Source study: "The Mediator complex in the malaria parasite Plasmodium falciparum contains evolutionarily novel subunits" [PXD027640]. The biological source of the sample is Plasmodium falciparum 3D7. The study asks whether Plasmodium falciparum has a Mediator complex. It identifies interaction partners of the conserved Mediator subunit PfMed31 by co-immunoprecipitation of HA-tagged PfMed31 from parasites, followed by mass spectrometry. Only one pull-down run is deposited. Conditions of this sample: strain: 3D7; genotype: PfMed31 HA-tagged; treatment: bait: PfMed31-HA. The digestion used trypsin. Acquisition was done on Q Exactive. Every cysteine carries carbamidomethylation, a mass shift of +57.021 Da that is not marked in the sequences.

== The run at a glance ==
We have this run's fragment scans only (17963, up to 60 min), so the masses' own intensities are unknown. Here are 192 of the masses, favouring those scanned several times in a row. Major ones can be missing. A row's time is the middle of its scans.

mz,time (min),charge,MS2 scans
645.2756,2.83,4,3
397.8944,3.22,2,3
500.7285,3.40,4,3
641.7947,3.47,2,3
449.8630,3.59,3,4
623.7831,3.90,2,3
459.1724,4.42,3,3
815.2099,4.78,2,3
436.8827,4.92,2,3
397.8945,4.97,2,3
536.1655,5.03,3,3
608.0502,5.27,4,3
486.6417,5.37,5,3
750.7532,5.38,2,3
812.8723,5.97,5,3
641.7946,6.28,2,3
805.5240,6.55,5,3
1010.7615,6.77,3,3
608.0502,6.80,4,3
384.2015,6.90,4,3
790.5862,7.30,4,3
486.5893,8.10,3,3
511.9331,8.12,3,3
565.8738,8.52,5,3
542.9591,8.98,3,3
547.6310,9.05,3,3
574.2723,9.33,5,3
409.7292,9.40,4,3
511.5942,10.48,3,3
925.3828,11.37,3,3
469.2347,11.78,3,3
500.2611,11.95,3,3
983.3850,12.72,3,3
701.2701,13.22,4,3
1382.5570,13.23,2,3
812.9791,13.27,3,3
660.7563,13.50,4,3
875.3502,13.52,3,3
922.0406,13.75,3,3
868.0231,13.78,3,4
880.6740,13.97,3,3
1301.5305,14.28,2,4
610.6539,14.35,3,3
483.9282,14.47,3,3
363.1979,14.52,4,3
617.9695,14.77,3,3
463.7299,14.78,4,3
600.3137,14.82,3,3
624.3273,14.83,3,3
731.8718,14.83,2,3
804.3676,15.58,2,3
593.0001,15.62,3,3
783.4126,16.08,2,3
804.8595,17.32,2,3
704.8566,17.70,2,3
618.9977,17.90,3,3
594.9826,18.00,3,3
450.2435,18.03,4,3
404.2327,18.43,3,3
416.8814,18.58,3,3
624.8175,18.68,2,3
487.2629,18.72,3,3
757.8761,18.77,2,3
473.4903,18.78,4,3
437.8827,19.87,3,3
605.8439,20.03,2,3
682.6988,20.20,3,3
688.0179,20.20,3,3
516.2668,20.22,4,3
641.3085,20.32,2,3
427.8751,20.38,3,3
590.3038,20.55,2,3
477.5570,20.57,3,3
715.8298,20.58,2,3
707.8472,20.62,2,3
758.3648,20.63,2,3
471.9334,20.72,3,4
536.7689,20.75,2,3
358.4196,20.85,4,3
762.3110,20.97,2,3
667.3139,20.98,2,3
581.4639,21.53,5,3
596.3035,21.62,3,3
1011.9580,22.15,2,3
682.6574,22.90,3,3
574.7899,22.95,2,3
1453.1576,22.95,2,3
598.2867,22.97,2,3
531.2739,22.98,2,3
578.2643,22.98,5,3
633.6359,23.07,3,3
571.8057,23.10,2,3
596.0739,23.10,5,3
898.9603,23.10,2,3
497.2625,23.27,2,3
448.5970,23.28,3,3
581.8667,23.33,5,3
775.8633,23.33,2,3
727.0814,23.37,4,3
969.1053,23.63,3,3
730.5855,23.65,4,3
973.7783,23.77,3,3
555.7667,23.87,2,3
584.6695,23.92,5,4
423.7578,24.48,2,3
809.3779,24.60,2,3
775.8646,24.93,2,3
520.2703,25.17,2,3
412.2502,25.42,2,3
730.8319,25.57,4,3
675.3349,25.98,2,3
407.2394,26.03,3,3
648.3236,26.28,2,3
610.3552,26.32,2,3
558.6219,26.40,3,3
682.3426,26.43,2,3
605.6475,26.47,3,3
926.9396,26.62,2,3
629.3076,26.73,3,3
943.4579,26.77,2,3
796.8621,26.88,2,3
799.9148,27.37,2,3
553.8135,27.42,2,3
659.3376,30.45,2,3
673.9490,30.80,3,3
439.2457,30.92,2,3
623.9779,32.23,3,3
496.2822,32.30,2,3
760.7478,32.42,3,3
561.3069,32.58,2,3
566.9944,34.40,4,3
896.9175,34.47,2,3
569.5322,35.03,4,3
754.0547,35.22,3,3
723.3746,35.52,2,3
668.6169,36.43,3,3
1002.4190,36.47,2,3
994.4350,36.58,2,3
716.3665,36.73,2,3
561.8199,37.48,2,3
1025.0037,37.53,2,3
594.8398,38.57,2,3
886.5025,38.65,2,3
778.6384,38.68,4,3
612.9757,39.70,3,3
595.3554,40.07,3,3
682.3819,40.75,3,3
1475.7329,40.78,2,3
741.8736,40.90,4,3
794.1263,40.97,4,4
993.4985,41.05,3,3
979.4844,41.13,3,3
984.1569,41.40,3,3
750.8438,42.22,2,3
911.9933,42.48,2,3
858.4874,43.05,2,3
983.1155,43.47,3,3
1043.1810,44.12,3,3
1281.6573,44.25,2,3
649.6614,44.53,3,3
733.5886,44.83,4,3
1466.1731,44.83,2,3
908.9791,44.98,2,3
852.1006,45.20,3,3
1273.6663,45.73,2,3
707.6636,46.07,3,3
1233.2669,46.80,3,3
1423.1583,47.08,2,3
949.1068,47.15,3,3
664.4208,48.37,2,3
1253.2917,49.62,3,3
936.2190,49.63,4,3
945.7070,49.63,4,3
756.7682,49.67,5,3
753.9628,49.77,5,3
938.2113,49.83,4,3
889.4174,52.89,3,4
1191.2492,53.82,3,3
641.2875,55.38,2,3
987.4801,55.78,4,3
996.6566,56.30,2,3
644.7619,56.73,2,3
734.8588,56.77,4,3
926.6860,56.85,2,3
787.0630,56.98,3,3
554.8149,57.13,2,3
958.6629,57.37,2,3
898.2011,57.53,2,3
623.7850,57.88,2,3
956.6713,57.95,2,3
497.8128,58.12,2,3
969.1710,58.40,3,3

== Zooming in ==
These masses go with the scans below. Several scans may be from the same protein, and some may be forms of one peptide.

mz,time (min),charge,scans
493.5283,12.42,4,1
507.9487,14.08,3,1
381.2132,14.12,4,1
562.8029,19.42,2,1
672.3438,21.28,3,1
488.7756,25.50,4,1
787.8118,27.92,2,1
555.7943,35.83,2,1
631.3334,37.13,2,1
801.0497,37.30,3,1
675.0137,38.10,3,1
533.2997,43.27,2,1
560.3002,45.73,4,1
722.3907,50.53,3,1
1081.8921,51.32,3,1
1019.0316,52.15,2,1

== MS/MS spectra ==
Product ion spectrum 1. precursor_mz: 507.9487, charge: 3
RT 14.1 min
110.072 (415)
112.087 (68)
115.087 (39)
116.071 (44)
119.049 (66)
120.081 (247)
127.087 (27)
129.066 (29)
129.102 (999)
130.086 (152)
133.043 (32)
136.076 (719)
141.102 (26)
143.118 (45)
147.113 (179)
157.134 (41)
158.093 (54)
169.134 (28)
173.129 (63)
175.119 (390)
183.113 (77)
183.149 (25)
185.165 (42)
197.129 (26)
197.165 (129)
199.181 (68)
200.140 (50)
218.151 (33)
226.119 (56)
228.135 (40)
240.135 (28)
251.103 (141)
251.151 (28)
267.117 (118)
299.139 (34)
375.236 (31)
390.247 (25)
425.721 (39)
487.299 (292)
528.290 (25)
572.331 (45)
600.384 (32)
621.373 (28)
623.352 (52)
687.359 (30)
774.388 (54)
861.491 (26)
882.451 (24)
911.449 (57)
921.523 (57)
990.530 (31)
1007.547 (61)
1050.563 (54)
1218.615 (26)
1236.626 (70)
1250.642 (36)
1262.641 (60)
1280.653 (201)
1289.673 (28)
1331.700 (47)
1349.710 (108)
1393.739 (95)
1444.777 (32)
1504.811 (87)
Identified fragments:
112.087 Imm-R-NH3
158.093 y1-NH3
175.119 y1
390.247 y3
487.299 y4
600.384 y5
1050.563 y9
1262.641 y11-H2O
1280.653 y11
1393.739 y12
Ranking:
- KITEEVAIIPSKR + a calcium ion in place of two protons (+37.947 Da) (site open) (prob. 90%)
Source protein: 40S ribosomal protein S17, putative (PF3D7_1242700, Q8I502)

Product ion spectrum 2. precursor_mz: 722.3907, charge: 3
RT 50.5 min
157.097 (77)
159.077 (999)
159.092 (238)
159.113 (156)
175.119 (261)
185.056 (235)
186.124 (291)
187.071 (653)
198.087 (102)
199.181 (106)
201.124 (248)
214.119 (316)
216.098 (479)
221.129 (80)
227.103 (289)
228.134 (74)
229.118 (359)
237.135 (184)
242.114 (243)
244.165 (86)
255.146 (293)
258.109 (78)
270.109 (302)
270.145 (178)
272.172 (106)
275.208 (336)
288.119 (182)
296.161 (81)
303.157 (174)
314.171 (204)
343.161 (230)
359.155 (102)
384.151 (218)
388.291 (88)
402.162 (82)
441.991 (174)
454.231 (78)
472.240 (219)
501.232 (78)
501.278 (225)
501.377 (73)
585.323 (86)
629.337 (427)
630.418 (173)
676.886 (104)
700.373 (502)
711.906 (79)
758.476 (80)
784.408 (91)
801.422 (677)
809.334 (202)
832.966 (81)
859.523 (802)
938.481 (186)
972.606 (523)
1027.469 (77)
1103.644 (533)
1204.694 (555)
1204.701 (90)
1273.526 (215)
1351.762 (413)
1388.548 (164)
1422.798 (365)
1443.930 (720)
Identified fragments:
159.077 a2
186.124 internal NV-CO
187.071 b2
198.087 internal TN-H2O
201.124 internal VE-CO
214.119 internal NV
216.098 internal TN
229.118 internal VE
258.109 internal QE
270.109 b3-H2O
275.208 y2
288.119 b3
296.161 internal ELA-H2O
314.171 internal ELA
343.161 internal NVE
359.155 internal TQE
384.151 b4-H2O
388.291 y3
402.162 b4
472.240 internal ITQE
501.232 b5
501.377 y4
630.418 y5
711.906 y12^2
758.476 y6
832.966 y14^2
859.523 y7
972.606 y8
1103.644 y9
1204.694 y10
1351.762 y11
1422.798 y12
Ranking:
- DATNVELAFTMITQELIKK (prob. 99%)
Source protein: Ras-related protein Rab-1A (PF3D7_0513800, Q8I3W9)

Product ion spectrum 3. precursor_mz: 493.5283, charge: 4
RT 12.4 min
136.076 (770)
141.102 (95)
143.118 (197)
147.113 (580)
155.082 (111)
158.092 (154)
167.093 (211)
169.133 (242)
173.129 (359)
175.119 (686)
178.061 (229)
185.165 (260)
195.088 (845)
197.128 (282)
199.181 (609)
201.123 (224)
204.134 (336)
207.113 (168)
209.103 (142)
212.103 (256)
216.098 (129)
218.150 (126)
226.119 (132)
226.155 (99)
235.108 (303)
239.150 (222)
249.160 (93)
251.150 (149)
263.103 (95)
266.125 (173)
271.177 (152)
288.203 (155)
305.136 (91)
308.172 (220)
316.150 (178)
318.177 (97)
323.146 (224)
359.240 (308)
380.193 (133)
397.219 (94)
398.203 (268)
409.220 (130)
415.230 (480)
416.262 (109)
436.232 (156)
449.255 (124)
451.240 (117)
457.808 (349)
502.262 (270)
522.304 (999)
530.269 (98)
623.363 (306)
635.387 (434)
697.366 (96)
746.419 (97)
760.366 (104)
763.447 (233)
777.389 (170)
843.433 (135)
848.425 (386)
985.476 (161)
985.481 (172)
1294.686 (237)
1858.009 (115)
Identified fragments:
147.113 y1
199.181 a2
204.134 y2
308.172 internal LGH
318.177 y3
323.146 internal GHQ
380.193 y7-H2O^2
397.219 y4-H2O
398.203 y4-NH3
415.230 y4
436.232 internal LGHQ
451.240 internal GHQK
502.262 y5
760.366 y7-NH3
777.389 y7
848.425 y8
985.481 y9
1294.686 y12
1858.009 y17
Ranking:
- LLGHQKPVIHAQFSPNGK (prob. 99%)
Source protein: Ribosome assembly protein 4, putative (PF3D7_1146000, Q8IHQ8)
Apparently also in the isolation window: VKGGGQTSQIYAIR, charge 3, m/z 493.28; its peaks: y1 175.119, y2 288.203, y3 359.240, y4 522.304, y5 635.387, y6 763.447, b9 843.433

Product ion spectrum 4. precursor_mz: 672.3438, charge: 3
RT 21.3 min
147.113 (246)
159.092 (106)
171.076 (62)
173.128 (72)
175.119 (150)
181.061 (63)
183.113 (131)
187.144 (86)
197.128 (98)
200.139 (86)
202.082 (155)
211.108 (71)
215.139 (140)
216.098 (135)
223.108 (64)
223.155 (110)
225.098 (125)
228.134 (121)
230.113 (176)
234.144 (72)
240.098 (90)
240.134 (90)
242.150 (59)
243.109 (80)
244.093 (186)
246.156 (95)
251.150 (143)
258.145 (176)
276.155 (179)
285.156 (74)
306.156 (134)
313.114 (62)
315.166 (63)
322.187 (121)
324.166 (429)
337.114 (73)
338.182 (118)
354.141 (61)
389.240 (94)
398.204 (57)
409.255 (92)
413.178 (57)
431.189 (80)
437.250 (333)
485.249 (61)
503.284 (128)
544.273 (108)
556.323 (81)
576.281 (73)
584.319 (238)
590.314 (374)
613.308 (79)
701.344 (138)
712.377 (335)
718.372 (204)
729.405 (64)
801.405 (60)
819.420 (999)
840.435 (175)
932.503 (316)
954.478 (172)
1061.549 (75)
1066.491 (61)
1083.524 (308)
Identified fragments:
147.113 y1
187.144 internal IT-CO
197.128 internal IT-H2O
200.139 internal NI-CO
202.082 internal SN
215.139 internal IT
216.098 internal QS
223.155 internal HL-CO
225.098 internal SH
228.134 internal NI
230.113 internal TQ
243.109 internal QN
244.093 internal NE
251.150 internal HL
258.145 y2-H2O
276.155 y2
306.156 b3-H2O
315.166 internal SNI
324.166 b3
338.182 internal SHL
389.240 y3
409.255 a4
431.189 internal TQSN
437.250 b4
485.249 internal SHLF
503.284 y4
556.323 a5
584.319 b5
590.314 y5
701.344 y6-NH3
712.377 b6
718.372 y6
801.405 y7-H2O
819.420 y7
840.435 b7
932.503 y8
954.478 b8
1061.549 y9
1066.491 b9-NH3
1083.524 b9
Ranking:
- VSHLFQQNEITQSNIEK (prob. 99%)
Source protein: Ribosome assembly protein 4, putative (PF3D7_1146000, Q8IHQ8)

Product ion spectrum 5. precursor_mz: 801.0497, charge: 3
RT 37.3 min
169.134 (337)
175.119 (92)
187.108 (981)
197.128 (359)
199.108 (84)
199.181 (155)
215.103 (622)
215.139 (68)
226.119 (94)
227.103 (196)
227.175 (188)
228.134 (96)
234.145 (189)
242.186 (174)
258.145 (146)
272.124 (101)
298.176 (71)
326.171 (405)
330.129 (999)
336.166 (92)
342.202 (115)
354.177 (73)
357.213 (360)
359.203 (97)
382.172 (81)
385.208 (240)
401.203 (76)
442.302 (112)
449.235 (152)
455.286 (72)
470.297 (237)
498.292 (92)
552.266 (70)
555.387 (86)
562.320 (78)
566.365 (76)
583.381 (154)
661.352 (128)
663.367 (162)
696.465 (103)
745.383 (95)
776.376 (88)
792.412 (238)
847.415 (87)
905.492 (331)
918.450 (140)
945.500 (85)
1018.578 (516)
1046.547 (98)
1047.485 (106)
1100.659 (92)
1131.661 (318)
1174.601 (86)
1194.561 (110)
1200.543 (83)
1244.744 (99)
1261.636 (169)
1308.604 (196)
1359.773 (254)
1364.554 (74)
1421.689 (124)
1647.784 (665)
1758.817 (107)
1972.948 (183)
Identified fragments:
187.108 a2
215.103 b2
258.145 y2-NH3
272.124 internal EAA
326.171 internal PVE
330.129 b3
552.266 internal PVEPE
661.352 y5
776.376 y6
847.415 y7
918.450 y8
1047.485 y9
1194.561 y10
1308.604 y11
1421.689 y12
1647.784 y14
1758.817 y15-H2O
1972.948 y17
Ranking:
- DVDVPVEPEINFEAADKEEQK (prob. 99%)
Source protein: Nascent polypeptide-associated complex subunit alpha, putative (PF3D7_0621800, C6KT55)
Apparently also in the isolation window: LKDIILLETLNTSK, charge 2, m/z 800.98; its peaks: y2 234.145, b2 242.186, b3 357.213, y4 449.235, b4 470.297, y5 562.320, b5 583.381, y6 663.367, b6 696.465, y7 792.412, y8 905.492, y9 1018.578, y10 1131.661, y11 1244.744, y12 1359.773

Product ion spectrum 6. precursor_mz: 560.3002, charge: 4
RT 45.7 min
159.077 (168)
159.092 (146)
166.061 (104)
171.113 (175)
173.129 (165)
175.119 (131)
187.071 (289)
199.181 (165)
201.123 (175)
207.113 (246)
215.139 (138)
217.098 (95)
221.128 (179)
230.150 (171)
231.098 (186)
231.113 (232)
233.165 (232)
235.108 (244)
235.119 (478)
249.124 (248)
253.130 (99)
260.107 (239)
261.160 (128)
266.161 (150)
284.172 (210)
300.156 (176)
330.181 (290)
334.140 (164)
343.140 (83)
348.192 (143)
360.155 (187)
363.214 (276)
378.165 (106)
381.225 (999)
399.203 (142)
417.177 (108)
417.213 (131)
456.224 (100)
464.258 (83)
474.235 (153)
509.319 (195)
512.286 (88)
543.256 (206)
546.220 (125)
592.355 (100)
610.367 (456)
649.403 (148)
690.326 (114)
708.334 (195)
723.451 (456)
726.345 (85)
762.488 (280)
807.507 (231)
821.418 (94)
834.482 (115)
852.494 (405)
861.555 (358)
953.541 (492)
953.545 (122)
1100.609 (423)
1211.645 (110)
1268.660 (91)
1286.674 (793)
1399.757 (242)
Identified fragments:
159.077 internal GE-CO
171.113 internal LG
173.129 internal SL-CO
187.071 internal GE
201.123 internal SL
207.113 a2
215.139 internal IT
217.098 b2-H2O
221.128 internal FT-CO
230.150 internal TK
231.098 internal TE
231.113 internal FT-H2O
233.165 internal LF-CO
235.108 b2
235.119 internal PH
249.124 internal FT
261.160 internal LF
266.161 y2-H2O
284.172 y2
300.156 internal LGE
330.181 b3-H2O
334.140 internal GEF
348.192 b3
360.155 internal EFT-H2O
363.214 y3-H2O
378.165 internal EFT
381.225 y3
464.258 internal TKPH
509.319 y4
592.355 y5-H2O
610.367 y5
708.334 b7-H2O
723.451 y6
726.345 b7
821.418 b8-H2O
834.482 y7-H2O
852.494 y7
953.541 y8
1100.609 y9
1211.645 y10-H2O
1268.660 y11-H2O
1286.674 y11
1399.757 y12
Ranking:
- FSLFSGSILGEFTEITKPHK (prob. 99%)
Source protein: Activator of Hsp90 ATPase, putative (PF3D7_0308500, O97256)

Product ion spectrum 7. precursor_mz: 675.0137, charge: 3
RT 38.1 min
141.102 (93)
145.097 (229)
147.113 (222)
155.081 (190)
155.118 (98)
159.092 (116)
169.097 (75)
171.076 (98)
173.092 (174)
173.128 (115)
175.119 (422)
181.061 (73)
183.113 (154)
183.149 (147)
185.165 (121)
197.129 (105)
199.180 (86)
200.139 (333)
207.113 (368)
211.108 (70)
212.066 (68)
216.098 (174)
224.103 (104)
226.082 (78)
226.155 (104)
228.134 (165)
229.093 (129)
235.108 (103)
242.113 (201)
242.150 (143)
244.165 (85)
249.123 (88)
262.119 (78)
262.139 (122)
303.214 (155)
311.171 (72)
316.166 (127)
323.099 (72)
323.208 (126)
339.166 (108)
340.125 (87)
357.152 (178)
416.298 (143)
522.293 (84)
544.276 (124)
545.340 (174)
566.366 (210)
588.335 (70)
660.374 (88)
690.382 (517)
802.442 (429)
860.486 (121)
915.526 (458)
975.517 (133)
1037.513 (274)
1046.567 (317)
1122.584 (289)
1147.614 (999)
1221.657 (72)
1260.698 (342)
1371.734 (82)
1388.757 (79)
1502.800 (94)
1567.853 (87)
Identified fragments:
145.097 a2
155.081 b2-H2O
173.092 b2
175.119 y1
200.139 y3-NH3^2
207.113 internal SF-CO
229.093 internal NN
235.108 internal SF
242.113 b3-H2O
242.150 internal QI
262.119 internal FN
303.214 y2
357.152 internal NNQ
416.298 y3
545.340 y4
802.442 y6
915.526 y7
1046.567 y8
1147.614 y9
1260.698 y10
1371.734 y11-NH3
1388.757 y11
1502.800 y12
Ranking:
- ATSFNNQITMLQEEIKR (prob. 99%)
Source protein: U1 snRNP-associated protein, putative (PF3D7_1452700, Q8IKU9)

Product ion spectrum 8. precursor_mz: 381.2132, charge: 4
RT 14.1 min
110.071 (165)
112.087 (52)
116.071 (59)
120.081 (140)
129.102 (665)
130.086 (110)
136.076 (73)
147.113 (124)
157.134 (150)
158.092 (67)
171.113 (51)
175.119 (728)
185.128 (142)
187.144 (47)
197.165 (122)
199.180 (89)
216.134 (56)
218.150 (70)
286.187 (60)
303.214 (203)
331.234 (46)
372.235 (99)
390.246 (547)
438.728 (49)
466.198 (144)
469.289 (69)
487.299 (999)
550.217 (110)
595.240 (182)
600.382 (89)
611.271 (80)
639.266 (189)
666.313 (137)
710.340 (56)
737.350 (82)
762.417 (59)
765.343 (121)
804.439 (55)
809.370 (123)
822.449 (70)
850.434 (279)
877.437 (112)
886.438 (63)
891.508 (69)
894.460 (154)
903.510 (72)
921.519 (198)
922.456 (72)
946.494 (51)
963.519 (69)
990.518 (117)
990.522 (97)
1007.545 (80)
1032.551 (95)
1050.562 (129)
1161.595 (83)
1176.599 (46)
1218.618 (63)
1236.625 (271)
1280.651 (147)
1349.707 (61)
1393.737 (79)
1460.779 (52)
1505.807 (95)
Same neutral mass as scan 1, in a different charge state and at about the same time. The peaks in common include scan 1's y1, y3, y4, y5, y9, y11 and y12.
Identified fragments:
112.087 Imm-R-NH3
157.134 internal AI-CO
158.092 y1-NH3
171.113 internal VA
175.119 y1
185.128 internal AI
216.134 internal SK
286.187 y2-NH3
303.214 y2
372.235 y3-H2O
390.246 y3
469.289 y4-H2O
487.299 y4
600.382 y5
611.271 a5
639.266 b5
809.370 b7
894.460 a8
922.456 b8
1032.551 y9-H2O
1050.562 y9
1161.595 y10-H2O
1280.651 y11
1393.737 y12
Ranking:
- KITEEVAIIPSKR with a calcium ion in place of two protons (+37.947 Da) (unlocalised) (prob. 90%)
Source protein: 40S ribosomal protein S17, putative (PF3D7_1242700, Q8I502)

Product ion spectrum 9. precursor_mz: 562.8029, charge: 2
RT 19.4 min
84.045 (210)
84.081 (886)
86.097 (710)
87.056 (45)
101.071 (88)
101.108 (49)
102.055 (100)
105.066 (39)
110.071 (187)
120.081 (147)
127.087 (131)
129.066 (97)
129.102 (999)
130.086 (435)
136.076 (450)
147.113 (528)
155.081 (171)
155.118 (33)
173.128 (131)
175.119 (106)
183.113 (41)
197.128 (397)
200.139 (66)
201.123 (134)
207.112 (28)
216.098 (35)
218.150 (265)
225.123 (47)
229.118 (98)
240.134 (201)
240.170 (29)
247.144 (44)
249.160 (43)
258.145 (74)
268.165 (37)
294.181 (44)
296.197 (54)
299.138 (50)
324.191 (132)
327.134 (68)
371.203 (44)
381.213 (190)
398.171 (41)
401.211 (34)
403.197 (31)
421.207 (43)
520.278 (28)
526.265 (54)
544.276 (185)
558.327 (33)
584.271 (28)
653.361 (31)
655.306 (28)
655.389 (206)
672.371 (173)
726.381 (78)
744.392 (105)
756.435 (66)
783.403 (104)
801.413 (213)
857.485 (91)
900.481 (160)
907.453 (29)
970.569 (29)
Identified fragments:
84.045 a1
84.081 Imm-K-NH3
86.097 Imm-L/I
101.071 Imm-Q
101.108 Imm-K
102.055 Imm-E
129.102 y1-H2O
130.086 y1-NH3
136.076 Imm-Y
147.113 y1
197.128 a2
200.139 y2-H2O
201.123 y2-NH3
207.112 b2-H2O
218.150 y2
225.123 b2
229.118 internal VE
240.134 internal EK-H2O
258.145 internal EK
296.197 a3
299.138 internal YY-CO
324.191 b3
327.134 internal YY
381.213 y3
398.171 internal YYA
401.211 y6^2
403.197 internal EKY-H2O
421.207 internal EKY
520.278 internal VEKY
526.265 y4-H2O
544.276 y4
584.271 internal EKYY
672.371 y5
726.381 b6-H2O
744.392 b6
783.403 y6-H2O
801.413 y6
900.481 y7
907.453 b7
Ranking:
- (-17.03)-QIVEKYYAK (prob. 99%)
Source protein: 40S ribosomal protein S17, putative (PF3D7_1242700, Q8I502)

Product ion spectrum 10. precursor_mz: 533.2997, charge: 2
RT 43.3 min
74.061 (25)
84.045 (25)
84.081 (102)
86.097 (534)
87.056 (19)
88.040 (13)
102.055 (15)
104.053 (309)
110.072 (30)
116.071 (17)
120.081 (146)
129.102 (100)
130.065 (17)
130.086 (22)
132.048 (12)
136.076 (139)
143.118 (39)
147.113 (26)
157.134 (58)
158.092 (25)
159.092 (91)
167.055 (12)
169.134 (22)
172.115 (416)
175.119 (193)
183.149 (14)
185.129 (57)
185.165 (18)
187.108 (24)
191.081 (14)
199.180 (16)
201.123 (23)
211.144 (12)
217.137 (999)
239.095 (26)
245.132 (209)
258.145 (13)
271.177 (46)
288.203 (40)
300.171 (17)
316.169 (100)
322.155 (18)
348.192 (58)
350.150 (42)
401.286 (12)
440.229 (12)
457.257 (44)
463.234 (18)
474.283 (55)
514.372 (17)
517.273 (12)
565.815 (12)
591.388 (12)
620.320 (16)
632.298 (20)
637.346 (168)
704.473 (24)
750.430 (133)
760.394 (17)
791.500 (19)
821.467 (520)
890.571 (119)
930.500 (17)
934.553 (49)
Identified fragments:
86.097 Imm-L/I
104.053 Imm-M
136.076 Imm-Y
157.134 internal IA-CO
158.092 y1-NH3
159.092 Imm-W
175.119 y1
185.129 internal IA
217.137 a2
245.132 b2
271.177 y2-NH3
288.203 y2
300.171 internal WL
316.169 b3
322.155 internal YW-CO
348.192 internal ALY
350.150 internal YW
457.257 y3-NH3
463.234 internal LYW
474.283 y3
620.320 y4-NH3
637.346 y4
750.430 y5
821.467 y6
934.553 y7
Ranking:
- MIALYWLR (prob. 99%)
Source protein: DUF1682 domain-containing protein (PF3D7_0318900, O77369)

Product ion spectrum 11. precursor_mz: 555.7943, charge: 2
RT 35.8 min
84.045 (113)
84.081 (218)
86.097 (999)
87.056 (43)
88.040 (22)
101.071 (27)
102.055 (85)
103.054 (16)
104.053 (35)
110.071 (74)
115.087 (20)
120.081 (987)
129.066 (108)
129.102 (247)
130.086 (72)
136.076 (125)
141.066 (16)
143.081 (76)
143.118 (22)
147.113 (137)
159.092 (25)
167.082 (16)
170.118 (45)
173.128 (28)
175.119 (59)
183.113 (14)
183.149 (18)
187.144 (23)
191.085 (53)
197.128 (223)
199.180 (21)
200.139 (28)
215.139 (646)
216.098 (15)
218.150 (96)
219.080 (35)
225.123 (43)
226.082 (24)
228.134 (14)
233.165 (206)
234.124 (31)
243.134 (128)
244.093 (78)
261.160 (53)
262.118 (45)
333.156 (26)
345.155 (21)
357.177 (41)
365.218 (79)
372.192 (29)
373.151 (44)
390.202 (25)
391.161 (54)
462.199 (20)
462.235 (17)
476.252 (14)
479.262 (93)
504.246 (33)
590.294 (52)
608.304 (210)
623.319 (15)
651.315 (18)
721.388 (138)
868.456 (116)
Identified fragments:
84.045 Imm-E-H2O
84.081 Imm-K-NH3
86.097 Imm-L/I
87.056 Imm-N
102.055 a1
120.081 Imm-F
129.102 y1-H2O
130.086 y1-NH3
147.113 y1
200.139 y2-H2O
215.139 a2
216.098 internal EN-CO
218.150 y2
225.123 b2-H2O
226.082 internal EN-H2O
233.165 internal IF-CO
234.124 internal NF-CO
243.134 b2
244.093 internal EN
261.160 internal IF
262.118 internal NF
333.156 internal NFA
357.177 internal IEN
365.218 y3
372.192 b3-H2O
373.151 internal ENF-H2O
390.202 b3
391.161 internal ENF
462.199 internal ENFA
462.235 y4-NH3
479.262 y4
504.246 internal FIEN
590.294 y5-H2O
608.304 y5
721.388 y6
868.456 y7
Ranking:
- EIFIENFAK (prob. 99%)
Source protein: DUF1682 domain-containing protein (PF3D7_0318900, O77369)

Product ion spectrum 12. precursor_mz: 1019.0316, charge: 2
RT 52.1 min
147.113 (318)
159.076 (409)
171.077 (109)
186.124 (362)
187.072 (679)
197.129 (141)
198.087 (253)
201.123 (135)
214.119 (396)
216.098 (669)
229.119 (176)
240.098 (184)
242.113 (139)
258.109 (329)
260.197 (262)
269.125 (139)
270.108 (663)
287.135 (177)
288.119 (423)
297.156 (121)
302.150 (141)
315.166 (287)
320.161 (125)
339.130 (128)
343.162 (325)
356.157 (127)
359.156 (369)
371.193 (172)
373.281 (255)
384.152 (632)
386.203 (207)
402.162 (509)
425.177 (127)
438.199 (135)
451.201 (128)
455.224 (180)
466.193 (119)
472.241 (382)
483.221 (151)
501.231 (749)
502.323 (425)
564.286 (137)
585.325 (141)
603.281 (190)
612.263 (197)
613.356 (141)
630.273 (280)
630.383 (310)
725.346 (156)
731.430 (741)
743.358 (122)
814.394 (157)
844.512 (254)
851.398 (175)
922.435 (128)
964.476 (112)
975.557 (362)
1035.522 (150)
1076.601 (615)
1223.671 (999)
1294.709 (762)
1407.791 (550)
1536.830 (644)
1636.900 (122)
Compared with scan 2, the neutral mass is about 128.10 Da lighter. Shared peaks include scan 2's b2, b3, b4 and b5. Moved by the same mass: that scan's y3 to 260.197 (y2 here), y4 to 373.281 (y3 here), y5 to 502.323 (y4 here), y6 to 630.383 (y5 here), y7 to 731.430 (y6 here).
Identified fragments:
147.113 y1
159.076 a2
186.124 internal NV-CO
187.072 b2
198.087 internal TN-H2O
201.123 internal VE-CO
214.119 internal NV
216.098 internal TN
229.119 internal VE
240.098 internal QE-H2O
258.109 internal QE
260.197 y2
269.125 internal ATN-H2O
270.108 b3-H2O
287.135 internal ATN
288.119 b3
297.156 internal TNV-H2O
302.150 internal AFT-H2O
315.166 internal TNV
320.161 internal AFT
343.162 internal NVE
359.156 internal TQE
371.193 internal QEL
373.281 y3
384.152 b4-H2O
386.203 internal ATNV
402.162 b4
451.201 internal AFTM
472.241 internal ITQE
483.221 b5-H2O
501.231 b5
502.323 y4
612.263 b6-H2O
613.356 y5-NH3
630.273 b6
630.383 y5
725.346 b7-H2O
731.430 y6
743.358 b7
814.394 b8
844.512 y7
975.557 y8
1076.601 y9
1223.671 y10
1294.709 y11
1407.791 y12
1536.830 y13
Ranking:
- DATNVELAFTMITQELIK (prob. 99%)
Source protein: Ras-related protein Rab-1A (PF3D7_0513800, Q8I3W9)

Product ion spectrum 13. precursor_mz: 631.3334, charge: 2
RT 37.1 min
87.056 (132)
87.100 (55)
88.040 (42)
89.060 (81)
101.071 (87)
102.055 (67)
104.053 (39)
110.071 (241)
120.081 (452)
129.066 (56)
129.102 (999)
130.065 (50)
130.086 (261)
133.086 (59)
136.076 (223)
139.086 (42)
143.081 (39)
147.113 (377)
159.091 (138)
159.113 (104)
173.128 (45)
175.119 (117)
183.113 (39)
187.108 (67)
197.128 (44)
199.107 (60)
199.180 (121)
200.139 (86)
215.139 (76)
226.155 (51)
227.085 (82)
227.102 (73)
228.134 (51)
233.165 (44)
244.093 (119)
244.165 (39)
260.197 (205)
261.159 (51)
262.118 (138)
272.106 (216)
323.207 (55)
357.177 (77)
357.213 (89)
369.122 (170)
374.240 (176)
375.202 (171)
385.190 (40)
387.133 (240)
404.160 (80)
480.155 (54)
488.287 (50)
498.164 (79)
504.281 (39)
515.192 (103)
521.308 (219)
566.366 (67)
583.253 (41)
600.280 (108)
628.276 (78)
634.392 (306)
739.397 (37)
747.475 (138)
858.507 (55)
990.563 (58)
Identified fragments:
87.056 Imm-N
101.071 Imm-Q
102.055 Imm-E
104.053 Imm-M
129.102 y1-H2O
130.086 y1-NH3
147.113 y1
260.197 y2
357.213 y3-NH3
374.240 y3
Ranking:
- KENEQMKNIK (prob. 40%)
- another sequence or form (prob. 60%)
Source protein: GTPase-activating protein, putative (PF3D7_0907200, Q8I379), if the peptide is right

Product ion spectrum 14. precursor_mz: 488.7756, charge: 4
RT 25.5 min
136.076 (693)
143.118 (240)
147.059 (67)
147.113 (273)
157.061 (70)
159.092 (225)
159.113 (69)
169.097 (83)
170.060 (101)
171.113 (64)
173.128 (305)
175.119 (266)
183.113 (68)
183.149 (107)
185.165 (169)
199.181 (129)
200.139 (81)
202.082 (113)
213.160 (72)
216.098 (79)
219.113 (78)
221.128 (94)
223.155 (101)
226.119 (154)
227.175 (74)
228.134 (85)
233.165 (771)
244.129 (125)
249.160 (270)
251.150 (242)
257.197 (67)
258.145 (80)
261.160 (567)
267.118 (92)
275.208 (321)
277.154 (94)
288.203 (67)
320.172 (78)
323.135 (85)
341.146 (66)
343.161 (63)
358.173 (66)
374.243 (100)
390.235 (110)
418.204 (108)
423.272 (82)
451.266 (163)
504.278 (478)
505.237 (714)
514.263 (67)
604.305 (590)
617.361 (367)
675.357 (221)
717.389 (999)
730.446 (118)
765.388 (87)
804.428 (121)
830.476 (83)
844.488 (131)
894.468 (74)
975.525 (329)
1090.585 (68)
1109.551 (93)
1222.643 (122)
Identified fragments:
147.113 y1
173.128 a2
183.113 b2-H2O
244.129 y4-NH3^2
257.197 y2-H2O
275.208 y2
343.161 internal LND
358.173 internal NDK
390.235 y3
423.272 a4
451.266 b4
504.278 y4
617.361 y5
730.446 y6
844.488 y7
1090.585 b10-H2O
1222.643 b11
Ranking:
- ISLHLKEDATNLLNDKK (prob. 99%)
Source protein: Endoplasmin, putative (PF3D7_1222300, Q8I0V4)
Apparently also in the isolation window: FLLVSAGDR, charge 2, m/z 489.27; its peaks: y1 175.119, b2 261.160, b3 374.243, y4 418.204, y5 505.237, y6 604.305, y7 717.389, y8 830.476

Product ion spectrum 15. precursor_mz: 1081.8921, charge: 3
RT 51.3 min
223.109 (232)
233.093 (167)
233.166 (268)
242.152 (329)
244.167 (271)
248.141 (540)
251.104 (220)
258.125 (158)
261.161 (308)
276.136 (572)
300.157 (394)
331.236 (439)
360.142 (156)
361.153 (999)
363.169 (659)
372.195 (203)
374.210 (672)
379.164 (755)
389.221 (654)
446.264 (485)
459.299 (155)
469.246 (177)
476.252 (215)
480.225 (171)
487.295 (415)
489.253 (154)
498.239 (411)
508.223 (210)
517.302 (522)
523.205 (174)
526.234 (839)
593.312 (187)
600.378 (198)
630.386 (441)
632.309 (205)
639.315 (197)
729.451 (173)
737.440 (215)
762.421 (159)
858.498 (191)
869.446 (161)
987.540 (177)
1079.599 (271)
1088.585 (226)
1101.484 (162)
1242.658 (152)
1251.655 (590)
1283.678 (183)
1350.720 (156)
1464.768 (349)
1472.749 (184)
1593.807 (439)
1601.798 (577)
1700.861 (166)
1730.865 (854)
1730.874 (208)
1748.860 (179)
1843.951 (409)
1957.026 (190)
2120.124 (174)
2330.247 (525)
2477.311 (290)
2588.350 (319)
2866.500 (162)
Identified fragments:
223.109 a2
233.093 b2-H2O
233.166 internal FI-CO
242.152 internal IQ
248.141 internal QF-CO
251.104 b2
261.161 internal FI
276.136 internal QF
300.157 internal LAD
331.236 y3
360.142 internal TEE
361.153 b3-H2O
363.169 internal SQF
374.210 internal PIY
379.164 b3
389.221 internal QFI
446.264 y4
476.252 internal SQFI
480.225 internal HENV
487.295 internal PIYL
498.239 a4
508.223 b4-H2O
517.302 y5
523.205 internal YTEE
526.234 b4
600.378 internal PIYLL
630.386 y6
639.315 b5
729.451 y7
737.440 internal PIYLLH
858.498 y8
987.540 y9
1088.585 y10
1251.655 y11
1350.720 y12
1464.768 y13
1593.807 y14
1730.865 y15
1843.951 y16
1957.026 y17
2120.124 y18
2330.247 y20
2477.311 y21
2588.350 y22-NH3
Ranking:
- YSQFIQFPIYLLHENVYTEEVLADIAK (prob. 99%)
Source protein: Endoplasmin, putative (PF3D7_1222300, Q8I0V4)

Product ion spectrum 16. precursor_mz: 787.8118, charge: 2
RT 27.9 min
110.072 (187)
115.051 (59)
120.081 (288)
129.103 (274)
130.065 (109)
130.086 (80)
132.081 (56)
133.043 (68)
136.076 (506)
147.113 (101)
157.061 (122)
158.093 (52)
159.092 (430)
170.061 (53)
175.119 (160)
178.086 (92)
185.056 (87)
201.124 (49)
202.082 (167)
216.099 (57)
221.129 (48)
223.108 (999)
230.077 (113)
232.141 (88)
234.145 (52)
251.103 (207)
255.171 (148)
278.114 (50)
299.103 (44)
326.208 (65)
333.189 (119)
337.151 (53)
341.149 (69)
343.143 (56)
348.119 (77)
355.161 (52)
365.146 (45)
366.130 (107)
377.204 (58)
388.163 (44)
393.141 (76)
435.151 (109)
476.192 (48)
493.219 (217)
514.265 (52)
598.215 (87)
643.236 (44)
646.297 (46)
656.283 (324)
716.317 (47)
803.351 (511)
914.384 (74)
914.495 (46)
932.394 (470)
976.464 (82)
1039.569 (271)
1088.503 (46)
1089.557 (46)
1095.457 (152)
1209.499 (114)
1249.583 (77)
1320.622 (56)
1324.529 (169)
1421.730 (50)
Identified fragments:
120.081 Imm-F
133.043 Imm-C(cam)
136.076 Imm-Y
158.093 y1-NH3
175.119 y1
202.082 internal DN-CO
223.108 a2
230.077 internal DN
232.141 y2
251.103 b2
278.114 internal NY
333.189 y3
348.119 b3-H2O
366.130 b3
393.141 internal YDN
476.192 y4-NH3
493.219 y4
643.236 b5
656.283 y5
803.351 y6
914.384 y7-H2O
932.394 y7
1095.457 y8
1209.499 y9
1324.529 y10
Ranking:
- SYDNYEFYCTGR (prob. 99%)
Source protein: DUF1682 domain-containing protein (PF3D7_0318900, O77369)

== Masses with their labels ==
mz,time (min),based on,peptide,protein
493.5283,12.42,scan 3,LLGHQKPVIHAQFSPNGK,"Ribosome assembly protein 4, putative (Q8IHQ8)"
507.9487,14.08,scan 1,KITEEVAIIPSKR with a calcium ion in place of two protons (+37.947 Da) (unlocalised),"40S ribosomal protein S17, putative (Q8I502)"
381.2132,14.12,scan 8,"KITEEVAIIPSKR, carrying a calcium ion in place of two protons (+37.947 Da) at an undetermined site","40S ribosomal protein S17, putative (Q8I502)"
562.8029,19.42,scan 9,(-17.03)-QIVEKYYAK,"40S ribosomal protein S17, putative (Q8I502)"
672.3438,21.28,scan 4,VSHLFQQNEITQSNIEK,"Ribosome assembly protein 4, putative (Q8IHQ8)"
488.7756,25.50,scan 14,ISLHLKEDATNLLNDKK,"Endoplasmin, putative (Q8I0V4)"
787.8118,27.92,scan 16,SYDNYEFYCTGR,DUF1682 domain-containing protein (O77369)
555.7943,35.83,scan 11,EIFIENFAK,DUF1682 domain-containing protein (O77369)
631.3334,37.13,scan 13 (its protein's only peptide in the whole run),KENEQMKNIK (only a guess),"GTPase-activating protein, putative (Q8I379), if the peptide is right (rests on one peptide)"
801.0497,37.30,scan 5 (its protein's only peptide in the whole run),DVDVPVEPEINFEAADKEEQK,"Nascent polypeptide-associated complex subunit alpha, putative (C6KT55) (rests on one peptide)"
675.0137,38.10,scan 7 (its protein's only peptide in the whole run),ATSFNNQITMLQEEIKR,"U1 snRNP-associated protein, putative (Q8IKU9) (rests on one peptide)"
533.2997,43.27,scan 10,MIALYWLR,DUF1682 domain-containing protein (O77369)
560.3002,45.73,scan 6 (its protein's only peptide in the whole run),FSLFSGSILGEFTEITKPHK,"Activator of Hsp90 ATPase, putative (O97256) (rests on one peptide)"
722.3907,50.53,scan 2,DATNVELAFTMITQELIKK,Ras-related protein Rab-1A (Q8I3W9)
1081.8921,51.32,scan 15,YSQFIQFPIYLLHENVYTEEVLADIAK,"Endoplasmin, putative (Q8I0V4)"
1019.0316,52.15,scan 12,DATNVELAFTMITQELIK,Ras-related protein Rab-1A (Q8I3W9)

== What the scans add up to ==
- Scans 1, 8 and 9: 2 peptides of 40S ribosomal protein S17, putative (PF3D7_1242700, Q8I502). These scans cover residues 15-23 and 33-45 of its 137 residues.
- Scans 2 and 12: 2 peptides of Ras-related protein Rab-1A (PF3D7_0513800, Q8I3W9). These scans cover residues 158-176 of its 207 residues.
- Scans 3 and 4: 2 peptides of Ribosome assembly protein 4, putative (PF3D7_1146000, Q8IHQ8). These scans cover residues 475-492 and 550-566 of its 645 residues.
- Scans 10, 11 and 16: 3 peptides of DUF1682 domain-containing protein (PF3D7_0318900, O77369). These scans cover residues 107-114, 118-126 and 138-149 of its 440 residues.
- Scans 14 and 15: 2 peptides of Endoplasmin, putative (PF3D7_1222300, Q8I0V4). These scans cover residues 243-259 and 267-293 of its 821 residues.